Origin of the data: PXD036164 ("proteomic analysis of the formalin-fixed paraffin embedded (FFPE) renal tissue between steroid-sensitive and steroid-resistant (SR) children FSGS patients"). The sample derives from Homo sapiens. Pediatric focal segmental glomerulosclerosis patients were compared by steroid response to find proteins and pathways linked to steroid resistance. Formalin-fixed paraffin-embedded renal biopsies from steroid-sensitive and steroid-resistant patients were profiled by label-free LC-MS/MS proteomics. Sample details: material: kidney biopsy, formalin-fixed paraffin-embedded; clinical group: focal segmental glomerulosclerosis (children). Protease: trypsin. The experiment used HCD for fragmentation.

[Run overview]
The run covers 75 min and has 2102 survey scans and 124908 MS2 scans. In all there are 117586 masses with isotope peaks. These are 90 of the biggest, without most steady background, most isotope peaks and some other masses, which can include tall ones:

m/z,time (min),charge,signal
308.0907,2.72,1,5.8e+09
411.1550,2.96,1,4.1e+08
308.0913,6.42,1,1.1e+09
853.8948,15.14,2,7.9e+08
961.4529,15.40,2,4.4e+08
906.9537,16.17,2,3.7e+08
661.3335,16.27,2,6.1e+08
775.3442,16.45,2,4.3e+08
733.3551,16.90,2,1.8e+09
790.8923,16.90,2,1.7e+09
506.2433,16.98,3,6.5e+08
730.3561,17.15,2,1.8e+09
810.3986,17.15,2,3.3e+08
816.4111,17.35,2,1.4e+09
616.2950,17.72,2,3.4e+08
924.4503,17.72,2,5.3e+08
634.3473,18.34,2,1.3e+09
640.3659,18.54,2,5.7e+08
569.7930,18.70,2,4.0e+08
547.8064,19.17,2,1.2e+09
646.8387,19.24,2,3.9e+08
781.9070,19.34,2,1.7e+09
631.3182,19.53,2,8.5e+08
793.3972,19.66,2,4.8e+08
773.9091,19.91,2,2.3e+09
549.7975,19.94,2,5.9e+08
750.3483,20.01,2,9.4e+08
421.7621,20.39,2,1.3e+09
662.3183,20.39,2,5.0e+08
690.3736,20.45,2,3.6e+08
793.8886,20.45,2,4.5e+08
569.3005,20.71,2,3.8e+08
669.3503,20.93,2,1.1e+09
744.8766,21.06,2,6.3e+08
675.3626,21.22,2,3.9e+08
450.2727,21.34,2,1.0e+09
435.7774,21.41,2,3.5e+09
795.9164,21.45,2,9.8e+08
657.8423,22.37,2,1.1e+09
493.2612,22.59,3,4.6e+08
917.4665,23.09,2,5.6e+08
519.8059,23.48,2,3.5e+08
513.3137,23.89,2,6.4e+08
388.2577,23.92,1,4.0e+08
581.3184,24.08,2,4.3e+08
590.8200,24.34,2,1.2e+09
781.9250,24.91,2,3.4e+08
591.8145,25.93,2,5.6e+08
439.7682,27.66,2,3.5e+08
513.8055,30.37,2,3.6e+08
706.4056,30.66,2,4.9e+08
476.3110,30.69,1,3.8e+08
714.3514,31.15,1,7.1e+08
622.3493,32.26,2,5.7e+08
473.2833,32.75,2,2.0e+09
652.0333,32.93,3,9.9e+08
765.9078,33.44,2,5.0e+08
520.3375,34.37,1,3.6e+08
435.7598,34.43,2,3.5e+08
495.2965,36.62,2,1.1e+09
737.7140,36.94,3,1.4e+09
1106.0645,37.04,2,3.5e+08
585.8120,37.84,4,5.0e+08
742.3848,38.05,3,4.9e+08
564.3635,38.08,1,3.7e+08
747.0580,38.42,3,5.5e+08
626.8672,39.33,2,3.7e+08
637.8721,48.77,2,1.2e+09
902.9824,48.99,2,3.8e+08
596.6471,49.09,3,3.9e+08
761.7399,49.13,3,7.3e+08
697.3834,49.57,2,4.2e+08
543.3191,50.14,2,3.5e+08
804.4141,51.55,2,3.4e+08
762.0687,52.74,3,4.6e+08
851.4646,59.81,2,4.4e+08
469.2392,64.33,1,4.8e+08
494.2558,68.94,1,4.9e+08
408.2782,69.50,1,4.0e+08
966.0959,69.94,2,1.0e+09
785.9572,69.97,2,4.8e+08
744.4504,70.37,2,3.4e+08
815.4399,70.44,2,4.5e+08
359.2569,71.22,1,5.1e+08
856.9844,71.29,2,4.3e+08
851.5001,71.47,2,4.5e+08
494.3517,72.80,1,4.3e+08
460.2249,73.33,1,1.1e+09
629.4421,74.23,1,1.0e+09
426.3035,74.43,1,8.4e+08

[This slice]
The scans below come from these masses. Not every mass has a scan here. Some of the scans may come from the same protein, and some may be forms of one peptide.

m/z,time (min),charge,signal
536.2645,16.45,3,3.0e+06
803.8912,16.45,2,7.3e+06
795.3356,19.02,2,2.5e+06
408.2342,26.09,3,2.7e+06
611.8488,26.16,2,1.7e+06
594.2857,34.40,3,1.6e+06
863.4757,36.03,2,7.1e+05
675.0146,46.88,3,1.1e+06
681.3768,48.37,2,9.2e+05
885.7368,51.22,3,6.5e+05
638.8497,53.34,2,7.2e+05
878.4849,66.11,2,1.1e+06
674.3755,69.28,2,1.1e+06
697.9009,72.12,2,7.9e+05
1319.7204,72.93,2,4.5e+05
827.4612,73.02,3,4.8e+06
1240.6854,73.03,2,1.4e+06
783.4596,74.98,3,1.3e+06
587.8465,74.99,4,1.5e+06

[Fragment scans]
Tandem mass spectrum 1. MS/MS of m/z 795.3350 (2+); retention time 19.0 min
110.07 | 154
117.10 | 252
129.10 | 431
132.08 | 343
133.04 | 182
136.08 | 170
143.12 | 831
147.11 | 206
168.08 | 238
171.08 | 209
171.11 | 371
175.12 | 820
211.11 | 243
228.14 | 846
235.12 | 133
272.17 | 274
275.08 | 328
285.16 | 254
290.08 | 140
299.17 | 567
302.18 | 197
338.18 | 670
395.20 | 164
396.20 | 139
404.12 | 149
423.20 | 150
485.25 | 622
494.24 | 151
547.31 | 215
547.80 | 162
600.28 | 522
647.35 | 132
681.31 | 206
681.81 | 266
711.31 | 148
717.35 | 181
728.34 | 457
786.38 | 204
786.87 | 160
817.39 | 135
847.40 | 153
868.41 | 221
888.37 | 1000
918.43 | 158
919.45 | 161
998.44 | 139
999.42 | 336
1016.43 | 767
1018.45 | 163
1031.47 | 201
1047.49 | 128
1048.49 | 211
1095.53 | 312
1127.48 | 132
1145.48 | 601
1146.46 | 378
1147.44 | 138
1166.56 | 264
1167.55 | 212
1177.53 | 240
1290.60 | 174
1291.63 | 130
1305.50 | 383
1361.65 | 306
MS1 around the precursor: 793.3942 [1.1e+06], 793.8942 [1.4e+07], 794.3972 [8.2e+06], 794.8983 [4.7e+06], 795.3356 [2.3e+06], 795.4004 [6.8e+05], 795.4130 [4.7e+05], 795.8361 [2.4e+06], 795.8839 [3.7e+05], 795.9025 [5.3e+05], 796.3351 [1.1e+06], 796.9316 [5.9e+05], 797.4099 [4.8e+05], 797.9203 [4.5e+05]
Putative peptide: GLNC(cam)EQC(cam)QDFYR (99%)
Annotation: 133.04 imm C(cam) | 136.08 imm Y | 143.12 a2 | 171.11 b2 | 175.12 y1 | 228.14 internal LN | 275.08 internal NC(cam) | 290.08 internal C(cam)E | 338.18 y2 | 404.12 internal NC(cam)E | 485.25 y3 | 600.28 y4 | 711.31 y5-NH3 | 728.34 y5 | 888.37 y6 | 1016.43 y7 | 1145.48 y8 | 1305.50 y9

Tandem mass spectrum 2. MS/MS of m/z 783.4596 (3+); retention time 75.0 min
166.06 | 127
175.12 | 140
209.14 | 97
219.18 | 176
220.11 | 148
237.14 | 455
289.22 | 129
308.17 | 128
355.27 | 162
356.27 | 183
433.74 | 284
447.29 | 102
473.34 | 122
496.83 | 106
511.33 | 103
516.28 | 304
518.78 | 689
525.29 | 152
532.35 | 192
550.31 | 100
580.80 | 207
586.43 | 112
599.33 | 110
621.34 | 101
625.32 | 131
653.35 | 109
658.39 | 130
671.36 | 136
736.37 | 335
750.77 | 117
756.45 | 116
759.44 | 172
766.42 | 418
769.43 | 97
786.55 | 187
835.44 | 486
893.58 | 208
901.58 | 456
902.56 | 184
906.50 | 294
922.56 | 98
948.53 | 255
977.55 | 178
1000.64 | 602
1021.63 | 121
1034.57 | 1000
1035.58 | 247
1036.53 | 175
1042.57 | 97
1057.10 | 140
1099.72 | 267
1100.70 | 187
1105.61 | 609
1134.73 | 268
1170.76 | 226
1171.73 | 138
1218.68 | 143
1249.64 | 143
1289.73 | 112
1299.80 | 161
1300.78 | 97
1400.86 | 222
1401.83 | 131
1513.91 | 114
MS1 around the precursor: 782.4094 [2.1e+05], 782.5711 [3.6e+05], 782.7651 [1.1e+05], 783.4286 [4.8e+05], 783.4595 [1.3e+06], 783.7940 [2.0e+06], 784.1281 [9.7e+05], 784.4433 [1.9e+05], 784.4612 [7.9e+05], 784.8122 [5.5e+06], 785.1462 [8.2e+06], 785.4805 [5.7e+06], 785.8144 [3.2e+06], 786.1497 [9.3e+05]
Putative peptide: VHAELADVLTEAVVDSILAIK(me)K (80%); alternatively VHAELADVLTEAVVDSILAIKK(me) (10%)
Annotation, taking the likeliest candidate: 209.14 a2 | 237.14 b2 | 289.22 y2 | 308.17 b3 | 473.34 y4 | 516.28 b10-H2O^2+ | 525.29 b10^2+ | 580.80 b11-H2O^2+ | 586.43 y5 | 621.34 b6 | 625.32 b12^2+ | 736.37 b7 | 786.55 y7 | 835.44 b8 | 901.58 y8 | 948.53 b9 | 1000.64 y9 | 1099.72 y10 | 1170.76 y11 | 1249.64 b12 | 1299.80 y12 | 1400.86 y13 | 1513.91 y14

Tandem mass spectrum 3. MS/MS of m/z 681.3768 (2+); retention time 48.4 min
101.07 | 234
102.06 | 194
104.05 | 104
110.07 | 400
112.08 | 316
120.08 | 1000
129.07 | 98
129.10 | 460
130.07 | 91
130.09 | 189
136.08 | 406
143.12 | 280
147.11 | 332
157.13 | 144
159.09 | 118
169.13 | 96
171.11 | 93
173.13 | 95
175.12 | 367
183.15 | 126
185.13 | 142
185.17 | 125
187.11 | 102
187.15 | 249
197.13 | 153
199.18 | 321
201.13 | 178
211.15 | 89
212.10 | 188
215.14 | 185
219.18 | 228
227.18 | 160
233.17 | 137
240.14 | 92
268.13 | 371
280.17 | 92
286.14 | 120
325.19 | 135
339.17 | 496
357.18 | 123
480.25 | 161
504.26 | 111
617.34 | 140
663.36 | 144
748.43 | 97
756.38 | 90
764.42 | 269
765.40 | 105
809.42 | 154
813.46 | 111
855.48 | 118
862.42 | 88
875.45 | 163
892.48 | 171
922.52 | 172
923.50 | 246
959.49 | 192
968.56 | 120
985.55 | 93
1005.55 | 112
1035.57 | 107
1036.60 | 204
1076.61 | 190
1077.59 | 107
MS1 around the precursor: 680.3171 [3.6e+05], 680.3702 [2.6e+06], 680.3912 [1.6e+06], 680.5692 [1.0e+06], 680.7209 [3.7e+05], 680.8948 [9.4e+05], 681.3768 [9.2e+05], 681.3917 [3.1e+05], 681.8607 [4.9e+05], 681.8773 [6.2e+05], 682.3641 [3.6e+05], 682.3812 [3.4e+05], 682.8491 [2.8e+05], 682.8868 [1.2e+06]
Putative peptide: EK(fo)ALQFLEEVK (80%); alternatively (fo)-EKALQFLEEVK (5%)
Annotation, taking the likeliest candidate: 101.07 imm Q | 102.06 a1 | 120.08 imm F | 129.10 y1-H2O | 130.09 y1-NH3 | 147.11 y1 | 268.13 b2-H2O | 286.14 b2 | 339.17 b3-H2O | 357.18 b3 | 504.26 y4 | 617.34 y5 | 764.42 y6 | 875.45 y7-NH3 | 892.48 y7 | 1005.55 y8 | 1076.61 y9

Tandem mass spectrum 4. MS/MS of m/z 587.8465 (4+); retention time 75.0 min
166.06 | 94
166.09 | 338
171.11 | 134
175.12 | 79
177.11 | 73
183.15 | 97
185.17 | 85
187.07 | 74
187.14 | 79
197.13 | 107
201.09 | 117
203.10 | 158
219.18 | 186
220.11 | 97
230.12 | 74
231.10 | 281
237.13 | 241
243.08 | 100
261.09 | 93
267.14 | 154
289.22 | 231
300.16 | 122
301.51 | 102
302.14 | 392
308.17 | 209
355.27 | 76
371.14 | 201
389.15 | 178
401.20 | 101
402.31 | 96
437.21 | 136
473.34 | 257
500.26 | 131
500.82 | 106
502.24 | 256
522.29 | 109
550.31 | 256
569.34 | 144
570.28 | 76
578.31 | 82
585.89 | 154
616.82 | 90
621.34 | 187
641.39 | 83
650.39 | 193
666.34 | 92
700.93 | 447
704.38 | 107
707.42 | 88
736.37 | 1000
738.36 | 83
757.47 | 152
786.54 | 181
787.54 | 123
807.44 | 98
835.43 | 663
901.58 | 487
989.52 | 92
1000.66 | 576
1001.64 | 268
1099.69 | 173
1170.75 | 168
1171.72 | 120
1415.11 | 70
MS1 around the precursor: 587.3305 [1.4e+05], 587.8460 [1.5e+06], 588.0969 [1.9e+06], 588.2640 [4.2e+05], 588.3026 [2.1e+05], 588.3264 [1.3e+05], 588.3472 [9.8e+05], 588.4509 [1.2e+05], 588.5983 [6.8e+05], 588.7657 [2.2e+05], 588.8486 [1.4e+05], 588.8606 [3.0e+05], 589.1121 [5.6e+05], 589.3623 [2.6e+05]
Putative peptide: VHAELADVLTEAVVDSILAIK(me)K (80%); alternatively VHAELADVLTEAVVDSILAIKK(me) (10%)
Annotation, taking the likeliest candidate: 171.11 internal AV | 187.07 internal AD | 201.09 internal AE | 203.10 internal TE-CO | 231.10 internal TE | 237.13 b2 | 289.22 y2 | 300.16 internal LAD | 302.14 internal TEA | 308.17 b3 | 402.31 y3 | 437.21 b4 | 473.34 y4 | 500.82 y9^2+ | 585.89 y11^2+ | 621.34 b6 | 641.39 y12-H2O^2+ | 650.39 y12^2+ | 700.93 y13^2+ | 736.37 b7 | 757.47 y14^2+ | 786.54 y7 | 807.44 a8 | 835.43 b8 | 901.58 y8 | 1000.66 y9 | 1099.69 y10 | 1170.75 y11

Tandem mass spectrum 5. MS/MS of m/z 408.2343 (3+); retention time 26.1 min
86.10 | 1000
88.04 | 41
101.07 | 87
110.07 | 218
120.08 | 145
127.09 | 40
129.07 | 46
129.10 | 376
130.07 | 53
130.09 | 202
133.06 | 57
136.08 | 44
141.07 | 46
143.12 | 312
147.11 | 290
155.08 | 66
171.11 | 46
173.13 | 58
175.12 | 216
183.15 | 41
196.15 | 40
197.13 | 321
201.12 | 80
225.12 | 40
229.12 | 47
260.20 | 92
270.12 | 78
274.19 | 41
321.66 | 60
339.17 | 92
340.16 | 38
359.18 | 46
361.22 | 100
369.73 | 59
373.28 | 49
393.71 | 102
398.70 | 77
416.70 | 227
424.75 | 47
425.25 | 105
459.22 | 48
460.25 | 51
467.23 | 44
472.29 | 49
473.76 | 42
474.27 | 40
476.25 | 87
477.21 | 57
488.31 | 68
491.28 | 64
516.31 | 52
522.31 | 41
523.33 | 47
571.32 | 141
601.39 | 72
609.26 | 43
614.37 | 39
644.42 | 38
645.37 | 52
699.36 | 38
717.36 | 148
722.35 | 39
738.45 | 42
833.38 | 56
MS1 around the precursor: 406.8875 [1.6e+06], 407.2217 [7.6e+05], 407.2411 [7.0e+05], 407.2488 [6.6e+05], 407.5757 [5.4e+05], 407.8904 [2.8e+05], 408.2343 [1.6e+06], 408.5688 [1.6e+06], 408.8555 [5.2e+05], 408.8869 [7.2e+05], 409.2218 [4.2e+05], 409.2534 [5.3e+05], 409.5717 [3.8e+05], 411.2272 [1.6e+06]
Putative peptide: QLDQHLDLLK (99%)
Annotation: 86.10 imm L/I | 88.04 imm D | 101.07 a1 | 110.07 imm H | 129.10 y1-H2O | 130.09 y1-NH3 | 147.11 y1 | 201.12 internal LD-CO | 225.12 b2-NH3 | 229.12 internal LD | 260.20 y2 | 339.17 b3-H2O | 361.22 y6-NH3^2+ | 369.73 y6^2+ | 373.28 y3 | 416.70 b7-H2O^2+ | 424.75 y7-H2O^2+ | 425.25 y7-NH3^2+ | 467.23 b4-H2O | 488.31 y4 | 491.28 y8^2+ | 601.39 y5 | 738.45 y6 | 833.38 b7-NH3

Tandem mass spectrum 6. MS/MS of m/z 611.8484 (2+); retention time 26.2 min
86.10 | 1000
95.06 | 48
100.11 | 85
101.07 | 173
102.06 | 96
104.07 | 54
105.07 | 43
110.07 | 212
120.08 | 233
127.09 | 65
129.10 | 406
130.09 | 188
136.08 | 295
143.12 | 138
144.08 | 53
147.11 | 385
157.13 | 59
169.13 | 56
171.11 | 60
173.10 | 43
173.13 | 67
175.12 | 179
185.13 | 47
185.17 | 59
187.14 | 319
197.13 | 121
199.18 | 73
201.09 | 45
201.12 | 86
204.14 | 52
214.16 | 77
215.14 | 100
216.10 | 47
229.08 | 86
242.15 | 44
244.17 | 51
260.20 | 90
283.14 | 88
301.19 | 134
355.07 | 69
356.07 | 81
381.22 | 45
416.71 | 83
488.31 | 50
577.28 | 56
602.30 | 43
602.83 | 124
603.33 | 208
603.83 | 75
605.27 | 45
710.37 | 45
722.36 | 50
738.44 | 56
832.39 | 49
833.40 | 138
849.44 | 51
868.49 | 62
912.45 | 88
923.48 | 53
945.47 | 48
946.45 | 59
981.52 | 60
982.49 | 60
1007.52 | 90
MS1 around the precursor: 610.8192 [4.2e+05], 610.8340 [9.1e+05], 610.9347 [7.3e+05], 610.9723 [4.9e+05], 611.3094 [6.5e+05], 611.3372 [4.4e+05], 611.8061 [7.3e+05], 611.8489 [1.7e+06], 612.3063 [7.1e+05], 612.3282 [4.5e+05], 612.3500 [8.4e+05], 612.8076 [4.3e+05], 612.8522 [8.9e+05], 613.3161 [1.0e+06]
Same neutral mass as scan 5, in a different charge state and at about the same time. The peaks in common include scan 5's y1, y2, y4 and y6.
Putative peptide: QLDQHLDLLK (99%)
Annotation: 86.10 imm L/I | 101.07 a1 | 110.07 imm H | 129.10 y1-H2O | 130.09 y1-NH3 | 147.11 y1 | 214.16 a2 | 242.15 b2 | 260.20 y2 | 416.71 b7-H2O^2+ | 488.31 y4 | 602.83 precursor-H2O^2+ | 603.33 precursor-NH3^2+ | 605.27 b5-NH3 | 738.44 y6 | 832.39 b7-H2O | 945.47 b8-H2O | 946.45 b8-NH3 | 981.52 y8

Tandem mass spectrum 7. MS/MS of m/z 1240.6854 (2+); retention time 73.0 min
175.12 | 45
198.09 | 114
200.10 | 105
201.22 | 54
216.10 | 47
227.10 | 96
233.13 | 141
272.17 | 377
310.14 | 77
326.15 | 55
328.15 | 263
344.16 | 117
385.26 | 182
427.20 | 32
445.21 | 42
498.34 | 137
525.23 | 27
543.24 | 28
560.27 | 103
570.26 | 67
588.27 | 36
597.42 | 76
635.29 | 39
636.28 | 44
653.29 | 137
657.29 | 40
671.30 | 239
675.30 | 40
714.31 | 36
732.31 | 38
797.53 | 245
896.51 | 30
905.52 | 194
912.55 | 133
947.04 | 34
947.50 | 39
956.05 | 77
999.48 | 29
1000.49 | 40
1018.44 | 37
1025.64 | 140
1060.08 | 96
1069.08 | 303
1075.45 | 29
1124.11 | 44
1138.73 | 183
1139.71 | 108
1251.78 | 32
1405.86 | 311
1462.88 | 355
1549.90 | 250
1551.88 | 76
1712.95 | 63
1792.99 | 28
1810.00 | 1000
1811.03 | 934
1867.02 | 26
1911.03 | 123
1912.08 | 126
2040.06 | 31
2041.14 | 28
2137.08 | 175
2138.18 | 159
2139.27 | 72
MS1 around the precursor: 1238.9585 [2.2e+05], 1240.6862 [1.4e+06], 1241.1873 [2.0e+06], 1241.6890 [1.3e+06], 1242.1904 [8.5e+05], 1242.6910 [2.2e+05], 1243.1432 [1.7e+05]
Putative peptide: GSAQPETPYSGPGLLIDSLVLLPR (99%)
Annotation: 175.12 y1 | 198.09 b3-H2O | 200.10 internal AQ | 216.10 b3 | 227.10 internal PE | 272.17 y2 | 310.14 internal PET-H2O | 326.15 b4-H2O | 328.15 internal PET | 344.16 b4 | 385.26 y3 | 498.34 y4 | 570.26 b6 | 588.27 internal PETPY | 597.42 y5 | 653.29 b7-H2O | 671.30 b7 | 675.30 internal PETPYS | 797.53 y7 | 896.51 y17-H2O^2+ | 905.52 y17^2+ | 912.55 y8 | 947.04 y18-H2O^2+ | 956.05 y18^2+ | 1018.44 b10 | 1025.64 y9 | 1060.08 y20-H2O^2+ | 1069.08 y20^2+ | 1075.45 b11 | 1124.11 y21-H2O^2+ | 1138.73 y10 | 1251.78 y11 | 1405.86 y13 | 1462.88 y14 | 1549.90 y15 | 1792.99 y17-NH3

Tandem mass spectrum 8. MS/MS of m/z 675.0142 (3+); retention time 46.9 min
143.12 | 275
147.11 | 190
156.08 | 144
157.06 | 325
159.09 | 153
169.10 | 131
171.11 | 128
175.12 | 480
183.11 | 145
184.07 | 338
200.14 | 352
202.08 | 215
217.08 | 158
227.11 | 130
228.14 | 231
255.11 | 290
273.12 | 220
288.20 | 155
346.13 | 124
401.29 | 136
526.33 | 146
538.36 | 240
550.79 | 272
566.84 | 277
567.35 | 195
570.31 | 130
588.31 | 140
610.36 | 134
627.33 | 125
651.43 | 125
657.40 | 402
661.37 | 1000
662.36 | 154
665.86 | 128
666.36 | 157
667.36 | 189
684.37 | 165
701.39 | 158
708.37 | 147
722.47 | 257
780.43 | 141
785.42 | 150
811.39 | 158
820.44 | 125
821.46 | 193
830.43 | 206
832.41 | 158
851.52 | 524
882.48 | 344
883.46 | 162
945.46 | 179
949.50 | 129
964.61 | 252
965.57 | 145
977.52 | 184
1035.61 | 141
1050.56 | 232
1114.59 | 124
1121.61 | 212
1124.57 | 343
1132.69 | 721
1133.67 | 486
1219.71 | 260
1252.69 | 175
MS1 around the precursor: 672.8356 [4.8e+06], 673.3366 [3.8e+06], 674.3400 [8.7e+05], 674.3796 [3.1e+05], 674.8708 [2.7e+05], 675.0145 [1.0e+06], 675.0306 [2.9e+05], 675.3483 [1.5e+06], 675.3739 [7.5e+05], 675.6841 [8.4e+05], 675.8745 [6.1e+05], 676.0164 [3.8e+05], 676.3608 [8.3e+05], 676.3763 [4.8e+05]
Putative peptide: (cam)-GSAADSEESPAIEAIHLLR (75%)
Annotation: 175.12 y1 | 184.07 b2-H2O | 202.08 b2 | 255.11 b3-H2O | 273.12 b3 | 288.20 y2 | 346.13 internal SEE | 401.29 y3 | 566.84 y10^2+ | 610.36 y11^2+ | 651.43 y5 | 666.36 y12-NH3^2+ | 722.47 y6 | 851.52 y7 | 964.61 y8 | 1132.69 y10 | 1219.71 y11

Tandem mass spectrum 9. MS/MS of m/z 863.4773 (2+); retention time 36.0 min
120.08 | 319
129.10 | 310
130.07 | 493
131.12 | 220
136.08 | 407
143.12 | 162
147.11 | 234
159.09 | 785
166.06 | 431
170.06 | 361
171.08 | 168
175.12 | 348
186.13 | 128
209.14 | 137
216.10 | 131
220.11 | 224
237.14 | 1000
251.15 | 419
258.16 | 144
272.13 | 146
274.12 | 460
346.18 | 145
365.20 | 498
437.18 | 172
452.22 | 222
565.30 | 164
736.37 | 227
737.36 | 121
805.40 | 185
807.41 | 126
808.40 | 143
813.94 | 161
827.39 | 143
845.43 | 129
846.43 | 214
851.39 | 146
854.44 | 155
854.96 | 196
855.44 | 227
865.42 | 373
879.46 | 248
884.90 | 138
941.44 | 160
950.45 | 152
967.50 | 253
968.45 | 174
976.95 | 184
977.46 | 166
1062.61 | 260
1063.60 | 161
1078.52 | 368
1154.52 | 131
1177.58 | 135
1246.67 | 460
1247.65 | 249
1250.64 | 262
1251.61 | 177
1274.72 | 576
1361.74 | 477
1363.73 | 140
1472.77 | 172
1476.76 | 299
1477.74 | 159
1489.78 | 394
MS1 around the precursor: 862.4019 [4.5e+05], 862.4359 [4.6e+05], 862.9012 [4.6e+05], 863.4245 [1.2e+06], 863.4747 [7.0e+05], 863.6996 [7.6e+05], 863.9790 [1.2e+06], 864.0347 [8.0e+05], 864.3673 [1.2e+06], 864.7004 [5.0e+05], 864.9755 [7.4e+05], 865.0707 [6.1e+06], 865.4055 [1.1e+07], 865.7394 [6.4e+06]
Putative peptide: VHQSPDGTLLIYNLR (99%)
Annotation: 136.08 imm Y | 175.12 y1 | 209.14 a2 | 237.14 b2 | 365.20 b3 | 452.22 b4 | 565.30 y4 | 813.94 y14^2+ | 854.96 precursor-NH3^2+ | 1062.61 y9 | 1274.72 y11 | 1361.74 y12 | 1472.77 y13-NH3 | 1489.78 y13

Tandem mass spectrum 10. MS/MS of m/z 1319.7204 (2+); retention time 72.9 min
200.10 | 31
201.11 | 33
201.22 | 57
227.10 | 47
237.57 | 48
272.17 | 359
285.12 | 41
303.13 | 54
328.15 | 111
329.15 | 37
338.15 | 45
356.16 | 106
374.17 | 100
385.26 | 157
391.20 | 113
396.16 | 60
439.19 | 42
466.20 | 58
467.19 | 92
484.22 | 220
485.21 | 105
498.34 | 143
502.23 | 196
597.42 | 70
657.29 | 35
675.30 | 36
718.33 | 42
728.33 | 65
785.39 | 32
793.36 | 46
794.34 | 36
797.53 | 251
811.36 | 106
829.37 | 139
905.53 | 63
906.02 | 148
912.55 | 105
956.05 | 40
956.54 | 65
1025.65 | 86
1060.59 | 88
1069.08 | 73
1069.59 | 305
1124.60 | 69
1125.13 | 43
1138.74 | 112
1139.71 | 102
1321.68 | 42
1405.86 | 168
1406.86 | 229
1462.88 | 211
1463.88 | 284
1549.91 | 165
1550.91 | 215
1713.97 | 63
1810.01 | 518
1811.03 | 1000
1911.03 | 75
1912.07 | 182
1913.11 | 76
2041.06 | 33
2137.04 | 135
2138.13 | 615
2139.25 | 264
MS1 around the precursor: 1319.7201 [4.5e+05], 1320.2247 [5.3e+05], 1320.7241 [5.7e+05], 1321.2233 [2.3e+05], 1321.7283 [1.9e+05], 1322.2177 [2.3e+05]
Compared with scan 7, this peptide measures about 158.07 Da heavier. Shared peaks include that scan's y9, y10, y13, y14, y15, y17^2+, y18^2+ and y20^2+. Moved by the same mass: scan 7's b3 to 374.17 (b5 here), b4 to 502.23 (b6 here), b6 to 728.33 (b8 here), b7 to 829.37 (b9 here).
Putative peptide: TGGSAQPETPYSGPGLLIDSLVLLPR (99%)
Annotation: 200.10 internal AQ | 227.10 internal PE | 272.17 y2 | 285.12 b4-H2O | 303.13 b4 | 328.15 internal PET | 356.16 b5-H2O | 374.17 b5 | 385.26 y3 | 484.22 b6-H2O | 498.34 y4 | 502.23 b6 | 597.42 y5 | 728.33 b8 | 797.53 y7 | 811.36 b9-H2O | 829.37 b9 | 905.53 y17^2+ | 912.55 y8 | 956.05 y18^2+ | 956.54 y18^2+ iso1 | 1025.65 y9 | 1060.59 y20-NH3^2+ | 1069.08 y20^2+ | 1124.60 y21-NH3^2+ | 1138.74 y10 | 1405.86 y13 | 1406.86 y13 iso1 | 1462.88 y14 | 1463.88 y14 iso1 | 1549.91 y15 | 1550.91 y15 iso1 | 1810.01 y17 | 1811.03 y17 iso1

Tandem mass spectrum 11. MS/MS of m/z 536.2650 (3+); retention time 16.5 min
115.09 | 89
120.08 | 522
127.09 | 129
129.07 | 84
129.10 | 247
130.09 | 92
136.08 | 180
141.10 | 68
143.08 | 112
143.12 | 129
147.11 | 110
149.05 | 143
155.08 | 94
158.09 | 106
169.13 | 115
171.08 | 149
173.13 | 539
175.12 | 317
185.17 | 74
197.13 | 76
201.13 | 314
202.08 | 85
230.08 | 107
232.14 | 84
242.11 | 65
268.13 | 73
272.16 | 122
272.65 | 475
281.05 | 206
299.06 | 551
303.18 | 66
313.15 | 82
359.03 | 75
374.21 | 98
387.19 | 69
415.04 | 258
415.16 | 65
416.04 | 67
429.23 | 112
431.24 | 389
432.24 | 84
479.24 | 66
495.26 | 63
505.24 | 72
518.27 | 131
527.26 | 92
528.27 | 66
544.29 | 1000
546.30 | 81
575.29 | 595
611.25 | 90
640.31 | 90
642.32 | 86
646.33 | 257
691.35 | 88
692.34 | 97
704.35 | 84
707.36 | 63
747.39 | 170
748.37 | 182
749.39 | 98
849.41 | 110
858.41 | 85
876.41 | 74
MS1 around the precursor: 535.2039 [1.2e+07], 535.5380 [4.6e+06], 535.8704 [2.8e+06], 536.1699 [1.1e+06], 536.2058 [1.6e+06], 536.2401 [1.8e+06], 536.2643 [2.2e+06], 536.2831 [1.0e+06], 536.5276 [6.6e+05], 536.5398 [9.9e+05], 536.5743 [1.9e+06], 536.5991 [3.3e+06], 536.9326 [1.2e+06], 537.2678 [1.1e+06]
Putative peptide: SLAASTAEETAGSAQGR (99%)
Annotation: 158.09 y1-NH3 | 173.13 a2 | 175.12 y1 | 201.13 b2 | 232.14 y2 | 272.16 b3 | 431.24 y4 | 518.27 y5 | 575.29 y6 | 646.33 y7 | 747.39 y8 | 858.41 y9-H2O | 876.41 y9

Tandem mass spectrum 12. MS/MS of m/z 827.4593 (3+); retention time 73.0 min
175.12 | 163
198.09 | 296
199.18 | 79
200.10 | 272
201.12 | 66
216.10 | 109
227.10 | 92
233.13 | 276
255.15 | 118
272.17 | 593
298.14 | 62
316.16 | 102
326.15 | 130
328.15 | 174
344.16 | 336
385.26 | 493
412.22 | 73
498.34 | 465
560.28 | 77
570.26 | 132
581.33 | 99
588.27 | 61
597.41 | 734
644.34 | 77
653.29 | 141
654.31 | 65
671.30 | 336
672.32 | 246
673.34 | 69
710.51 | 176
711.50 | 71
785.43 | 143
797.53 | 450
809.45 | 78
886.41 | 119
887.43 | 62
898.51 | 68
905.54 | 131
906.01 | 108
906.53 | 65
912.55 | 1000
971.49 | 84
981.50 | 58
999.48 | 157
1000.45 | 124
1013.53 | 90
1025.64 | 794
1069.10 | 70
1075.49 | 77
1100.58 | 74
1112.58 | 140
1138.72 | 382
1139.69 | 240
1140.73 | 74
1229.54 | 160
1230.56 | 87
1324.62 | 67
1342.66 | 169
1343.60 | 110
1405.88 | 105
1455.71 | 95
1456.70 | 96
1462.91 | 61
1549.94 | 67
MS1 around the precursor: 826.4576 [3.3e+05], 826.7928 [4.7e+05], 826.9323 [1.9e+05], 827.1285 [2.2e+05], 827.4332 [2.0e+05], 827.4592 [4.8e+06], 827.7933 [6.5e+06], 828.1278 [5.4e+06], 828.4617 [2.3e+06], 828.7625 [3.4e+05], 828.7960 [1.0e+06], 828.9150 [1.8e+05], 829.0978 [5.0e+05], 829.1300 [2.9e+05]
The same neutral mass as scan 7, at another charge and at about the same time. Shared peaks include that scan's y5, y7, y8, y9, y10, y13, y17^2+ and y20^2+.
Putative peptide: GSAQPETPYSGPGLLIDSLVLLPR (99%)
Annotation: 175.12 y1 | 198.09 b3-H2O | 200.10 internal AQ | 201.12 internal SL | 216.10 b3 | 227.10 internal PE | 255.15 y2-NH3 | 272.17 y2 | 326.15 b4-H2O | 328.15 internal PET | 344.16 b4 | 385.26 y3 | 498.34 y4 | 570.26 b6 | 597.41 y5 | 653.29 b7-H2O | 671.30 b7 | 710.51 y6 | 797.53 y7 | 905.54 y17^2+ | 912.55 y8 | 1000.45 b10-H2O | 1025.64 y9 | 1069.10 y20^2+ | 1075.49 b11 | 1138.72 y10 | 1229.54 b13 | 1324.62 b14-H2O | 1405.88 y13 | 1455.71 b15 | 1462.91 y14 | 1549.94 y15

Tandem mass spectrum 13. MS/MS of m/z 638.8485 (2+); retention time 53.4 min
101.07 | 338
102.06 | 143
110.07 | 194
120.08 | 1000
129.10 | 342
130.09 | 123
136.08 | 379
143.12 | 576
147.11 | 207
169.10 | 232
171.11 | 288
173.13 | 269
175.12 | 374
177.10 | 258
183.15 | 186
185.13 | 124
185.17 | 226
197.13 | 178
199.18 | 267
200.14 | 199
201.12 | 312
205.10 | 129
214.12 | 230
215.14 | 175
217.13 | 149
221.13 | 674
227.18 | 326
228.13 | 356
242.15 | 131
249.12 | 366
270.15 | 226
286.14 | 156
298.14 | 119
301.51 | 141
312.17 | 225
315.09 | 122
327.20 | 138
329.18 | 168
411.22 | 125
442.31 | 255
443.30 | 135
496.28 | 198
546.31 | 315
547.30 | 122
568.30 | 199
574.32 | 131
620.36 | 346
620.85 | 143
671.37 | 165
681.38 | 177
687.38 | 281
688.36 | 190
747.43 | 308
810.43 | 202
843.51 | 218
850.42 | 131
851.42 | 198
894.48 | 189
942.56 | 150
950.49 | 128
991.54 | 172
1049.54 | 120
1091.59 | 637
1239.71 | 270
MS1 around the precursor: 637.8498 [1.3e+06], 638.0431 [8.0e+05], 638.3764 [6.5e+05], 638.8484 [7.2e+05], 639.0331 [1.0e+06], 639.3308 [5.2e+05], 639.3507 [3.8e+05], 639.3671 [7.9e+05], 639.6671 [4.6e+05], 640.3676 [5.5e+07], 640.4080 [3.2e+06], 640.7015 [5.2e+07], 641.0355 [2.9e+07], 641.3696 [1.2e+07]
Putative peptide: unidentified

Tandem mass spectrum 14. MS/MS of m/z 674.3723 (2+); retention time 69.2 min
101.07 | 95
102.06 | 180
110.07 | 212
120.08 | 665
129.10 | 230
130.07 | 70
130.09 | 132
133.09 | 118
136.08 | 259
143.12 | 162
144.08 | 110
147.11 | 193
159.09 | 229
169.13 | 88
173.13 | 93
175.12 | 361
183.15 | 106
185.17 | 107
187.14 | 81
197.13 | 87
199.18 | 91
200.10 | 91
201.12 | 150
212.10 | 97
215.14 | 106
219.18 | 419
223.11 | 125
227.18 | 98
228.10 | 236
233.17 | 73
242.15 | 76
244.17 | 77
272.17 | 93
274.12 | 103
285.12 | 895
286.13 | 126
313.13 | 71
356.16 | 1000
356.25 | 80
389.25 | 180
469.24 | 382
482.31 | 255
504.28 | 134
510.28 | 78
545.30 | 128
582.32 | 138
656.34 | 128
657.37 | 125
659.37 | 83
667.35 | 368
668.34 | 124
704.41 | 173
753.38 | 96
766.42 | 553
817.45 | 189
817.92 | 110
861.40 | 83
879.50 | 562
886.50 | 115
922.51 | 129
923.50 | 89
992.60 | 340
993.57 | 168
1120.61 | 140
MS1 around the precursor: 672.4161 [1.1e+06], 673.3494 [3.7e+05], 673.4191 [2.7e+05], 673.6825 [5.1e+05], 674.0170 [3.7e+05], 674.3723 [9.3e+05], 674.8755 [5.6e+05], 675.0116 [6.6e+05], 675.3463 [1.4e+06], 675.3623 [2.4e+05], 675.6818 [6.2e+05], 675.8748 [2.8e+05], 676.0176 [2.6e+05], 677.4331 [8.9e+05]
Putative peptide: (fo)-GAAGALLVYDITR (90%)
Annotation: 136.08 imm Y | 175.12 y1 | 187.14 internal IT-CO | 197.13 internal IT-H2O | 199.18 internal LL-CO | 200.10 a3 | 215.14 internal IT | 227.18 internal LL | 228.10 b3 | 242.15 internal GAL | 285.12 b4 | 356.16 b5 | 389.25 y3 | 469.24 b6 | 504.28 y4 | 582.32 b7 | 667.35 y5 | 766.42 y6 | 879.50 y7 | 992.60 y8

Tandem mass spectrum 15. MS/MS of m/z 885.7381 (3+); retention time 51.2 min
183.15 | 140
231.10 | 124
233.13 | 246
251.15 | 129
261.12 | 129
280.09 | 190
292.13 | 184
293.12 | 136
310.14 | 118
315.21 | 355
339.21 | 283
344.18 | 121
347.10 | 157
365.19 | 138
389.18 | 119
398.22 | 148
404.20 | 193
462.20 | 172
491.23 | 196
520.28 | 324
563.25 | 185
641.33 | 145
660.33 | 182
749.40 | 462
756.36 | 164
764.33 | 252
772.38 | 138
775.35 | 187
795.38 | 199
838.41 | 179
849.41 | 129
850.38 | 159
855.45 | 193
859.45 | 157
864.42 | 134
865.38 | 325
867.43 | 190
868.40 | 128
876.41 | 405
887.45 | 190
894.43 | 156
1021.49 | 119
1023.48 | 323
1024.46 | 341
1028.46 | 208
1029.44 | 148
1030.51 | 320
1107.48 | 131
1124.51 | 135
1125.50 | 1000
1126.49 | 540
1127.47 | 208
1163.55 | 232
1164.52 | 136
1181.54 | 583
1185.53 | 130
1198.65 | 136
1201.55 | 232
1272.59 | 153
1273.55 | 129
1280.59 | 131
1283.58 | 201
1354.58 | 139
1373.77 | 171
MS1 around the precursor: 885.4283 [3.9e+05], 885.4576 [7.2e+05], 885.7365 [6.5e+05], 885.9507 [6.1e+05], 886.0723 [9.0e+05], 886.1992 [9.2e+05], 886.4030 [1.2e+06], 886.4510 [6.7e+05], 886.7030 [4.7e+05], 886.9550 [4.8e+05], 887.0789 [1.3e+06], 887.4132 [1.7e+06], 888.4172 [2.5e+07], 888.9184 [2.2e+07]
Putative peptide: no peptide assigned

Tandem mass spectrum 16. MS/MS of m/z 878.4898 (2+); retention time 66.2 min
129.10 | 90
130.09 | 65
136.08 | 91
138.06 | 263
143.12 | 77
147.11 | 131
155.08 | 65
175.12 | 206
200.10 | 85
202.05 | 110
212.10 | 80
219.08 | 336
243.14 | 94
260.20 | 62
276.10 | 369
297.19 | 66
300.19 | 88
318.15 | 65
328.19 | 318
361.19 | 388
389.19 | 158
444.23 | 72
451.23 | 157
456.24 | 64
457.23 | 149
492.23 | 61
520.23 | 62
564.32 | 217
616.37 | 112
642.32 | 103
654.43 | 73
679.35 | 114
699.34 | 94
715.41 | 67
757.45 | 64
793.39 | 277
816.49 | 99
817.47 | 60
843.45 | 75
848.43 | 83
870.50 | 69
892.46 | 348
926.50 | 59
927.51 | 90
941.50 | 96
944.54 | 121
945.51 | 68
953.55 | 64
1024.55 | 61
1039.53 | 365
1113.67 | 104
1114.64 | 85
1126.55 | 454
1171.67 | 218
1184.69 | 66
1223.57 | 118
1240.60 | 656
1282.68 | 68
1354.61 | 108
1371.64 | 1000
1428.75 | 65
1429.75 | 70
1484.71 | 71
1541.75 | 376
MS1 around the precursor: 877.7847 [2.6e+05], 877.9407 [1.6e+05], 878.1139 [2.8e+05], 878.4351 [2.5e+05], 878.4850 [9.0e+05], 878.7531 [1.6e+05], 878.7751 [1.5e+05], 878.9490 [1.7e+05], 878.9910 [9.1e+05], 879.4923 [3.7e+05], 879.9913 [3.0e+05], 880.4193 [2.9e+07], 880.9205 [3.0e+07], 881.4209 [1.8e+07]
Putative peptide: not identified

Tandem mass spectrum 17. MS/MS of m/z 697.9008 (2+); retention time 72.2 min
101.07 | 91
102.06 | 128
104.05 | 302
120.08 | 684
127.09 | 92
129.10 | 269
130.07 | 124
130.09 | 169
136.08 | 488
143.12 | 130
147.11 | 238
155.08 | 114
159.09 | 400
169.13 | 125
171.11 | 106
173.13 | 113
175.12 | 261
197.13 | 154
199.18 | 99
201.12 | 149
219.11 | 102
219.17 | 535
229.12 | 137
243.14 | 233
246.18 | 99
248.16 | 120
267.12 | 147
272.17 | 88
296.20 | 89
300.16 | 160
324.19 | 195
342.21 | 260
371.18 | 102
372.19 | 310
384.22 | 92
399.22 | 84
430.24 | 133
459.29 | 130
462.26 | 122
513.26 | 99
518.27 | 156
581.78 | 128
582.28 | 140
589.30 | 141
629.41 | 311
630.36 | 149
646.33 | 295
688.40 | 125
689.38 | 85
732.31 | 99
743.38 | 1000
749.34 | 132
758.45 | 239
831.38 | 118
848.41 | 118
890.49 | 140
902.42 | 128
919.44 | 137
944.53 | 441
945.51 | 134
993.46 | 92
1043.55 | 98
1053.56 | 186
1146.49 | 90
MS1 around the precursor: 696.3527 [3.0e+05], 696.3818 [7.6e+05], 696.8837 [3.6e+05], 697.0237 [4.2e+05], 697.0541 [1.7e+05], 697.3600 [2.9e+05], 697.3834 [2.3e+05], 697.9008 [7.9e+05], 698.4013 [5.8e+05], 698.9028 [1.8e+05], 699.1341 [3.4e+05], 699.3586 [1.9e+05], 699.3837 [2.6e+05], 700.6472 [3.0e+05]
Putative peptide: (fo)-LTVYTTLIDVTK (35%)
Annotation: 129.10 y1-H2O | 130.09 y1-NH3 | 136.08 imm Y | 147.11 y1 | 243.14 b2 | 248.16 y2 | 324.19 b3-H2O | 342.21 b3 | 462.26 y4 | 689.38 precursor-NH3^2+ | 1053.56 y9

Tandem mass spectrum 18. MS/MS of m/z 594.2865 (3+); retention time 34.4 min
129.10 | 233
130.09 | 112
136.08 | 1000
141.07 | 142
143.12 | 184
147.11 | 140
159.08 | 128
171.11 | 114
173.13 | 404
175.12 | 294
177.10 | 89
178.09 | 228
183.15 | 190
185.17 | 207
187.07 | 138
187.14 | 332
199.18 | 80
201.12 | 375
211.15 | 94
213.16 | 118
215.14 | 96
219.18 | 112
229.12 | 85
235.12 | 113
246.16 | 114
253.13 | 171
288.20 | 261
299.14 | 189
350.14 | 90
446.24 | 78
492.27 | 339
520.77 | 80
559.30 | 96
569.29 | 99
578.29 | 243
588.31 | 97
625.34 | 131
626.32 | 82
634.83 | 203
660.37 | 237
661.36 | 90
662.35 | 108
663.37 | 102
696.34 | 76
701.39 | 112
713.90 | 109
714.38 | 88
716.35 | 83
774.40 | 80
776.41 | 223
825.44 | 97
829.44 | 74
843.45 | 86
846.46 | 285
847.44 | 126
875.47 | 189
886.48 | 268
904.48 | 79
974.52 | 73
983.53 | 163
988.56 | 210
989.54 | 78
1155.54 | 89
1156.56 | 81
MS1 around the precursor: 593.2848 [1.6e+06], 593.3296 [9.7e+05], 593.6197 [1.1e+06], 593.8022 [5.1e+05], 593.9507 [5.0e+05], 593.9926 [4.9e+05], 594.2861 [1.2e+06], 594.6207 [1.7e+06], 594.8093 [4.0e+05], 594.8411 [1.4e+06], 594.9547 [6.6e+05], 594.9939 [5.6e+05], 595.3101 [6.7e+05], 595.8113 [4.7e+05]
Putative peptide: GEYYLN(deam)GHWTIEAAR (99%)
Annotation: 136.08 imm Y | 159.08 a2 | 175.12 y1 | 187.07 b2 | 246.16 y2 | 350.14 b3 | 446.24 y4 | 492.27 y8^2+ | 520.77 y9^2+ | 569.29 y10-H2O^2+ | 578.29 y10^2+ | 626.32 y11-NH3^2+ | 634.83 y11^2+ | 660.37 y6 | 716.35 y12^2+ | 829.44 y7-NH3 | 846.46 y7 | 983.53 y8

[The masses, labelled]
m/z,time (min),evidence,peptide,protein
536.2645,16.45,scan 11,SLAASTAEETAGSAQGR,LAMB2
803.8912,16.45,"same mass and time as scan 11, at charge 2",SLAASTAEETAGSAQGR,LAMB2
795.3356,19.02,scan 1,GLNC(cam)EQC(cam)QDFYR,LAMB2
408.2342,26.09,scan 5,QLDQHLDLLK,LAMB2
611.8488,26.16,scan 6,QLDQHLDLLK,LAMB2
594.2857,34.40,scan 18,GEYYLN(deam)GHWTIEAAR,PAPLN
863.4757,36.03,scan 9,VHQSPDGTLLIYNLR,PAPLN
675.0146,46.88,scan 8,(cam)-GSAADSEESPAIEAIHLLR (uncertain),"ALAD, if the peptide is right"
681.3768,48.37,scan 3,EK(fo)ALQFLEEVK (site uncertain),CCT6A
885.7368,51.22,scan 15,unassigned,-
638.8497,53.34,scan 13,unassigned,-
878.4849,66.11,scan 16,unassigned,-
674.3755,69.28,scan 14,(fo)-GAAGALLVYDITR,RAB2A (or a close relative)
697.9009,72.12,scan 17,(fo)-LTVYTTLIDVTK (only a guess),"ASAH1, if the peptide is right"
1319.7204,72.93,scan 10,TGGSAQPETPYSGPGLLIDSLVLLPR,LAMB2
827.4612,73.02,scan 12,GSAQPETPYSGPGLLIDSLVLLPR,LAMB2
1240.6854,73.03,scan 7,GSAQPETPYSGPGLLIDSLVLLPR,LAMB2
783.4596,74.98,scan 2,VHAELADVLTEAVVDSILAIK(me)K (site uncertain),CCT6A
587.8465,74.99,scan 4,VHAELADVLTEAVVDSILAIK(me)K (site uncertain),CCT6A

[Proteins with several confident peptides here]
- Scans 1, 5, 6, 7, 10, 11 and 12: 5 peptides of Laminin subunit beta-2 (LAMB2, P55268). These scans cover residues 318-329, 698-723, 1313-1322 and 1678-1694 of its 1798 residues.
- Scans 2, 3 and 4: 2 peptides of T-complex protein 1 subunit zeta (CCT6A, P40227). These scans cover residues 128-138 and 160-181 of its 531 residues.
- Scans 9 and 18: 2 peptides of Papilin (PAPLN, O95428). These scans cover residues 230-244 and 1179-1193 of its 1278 residues.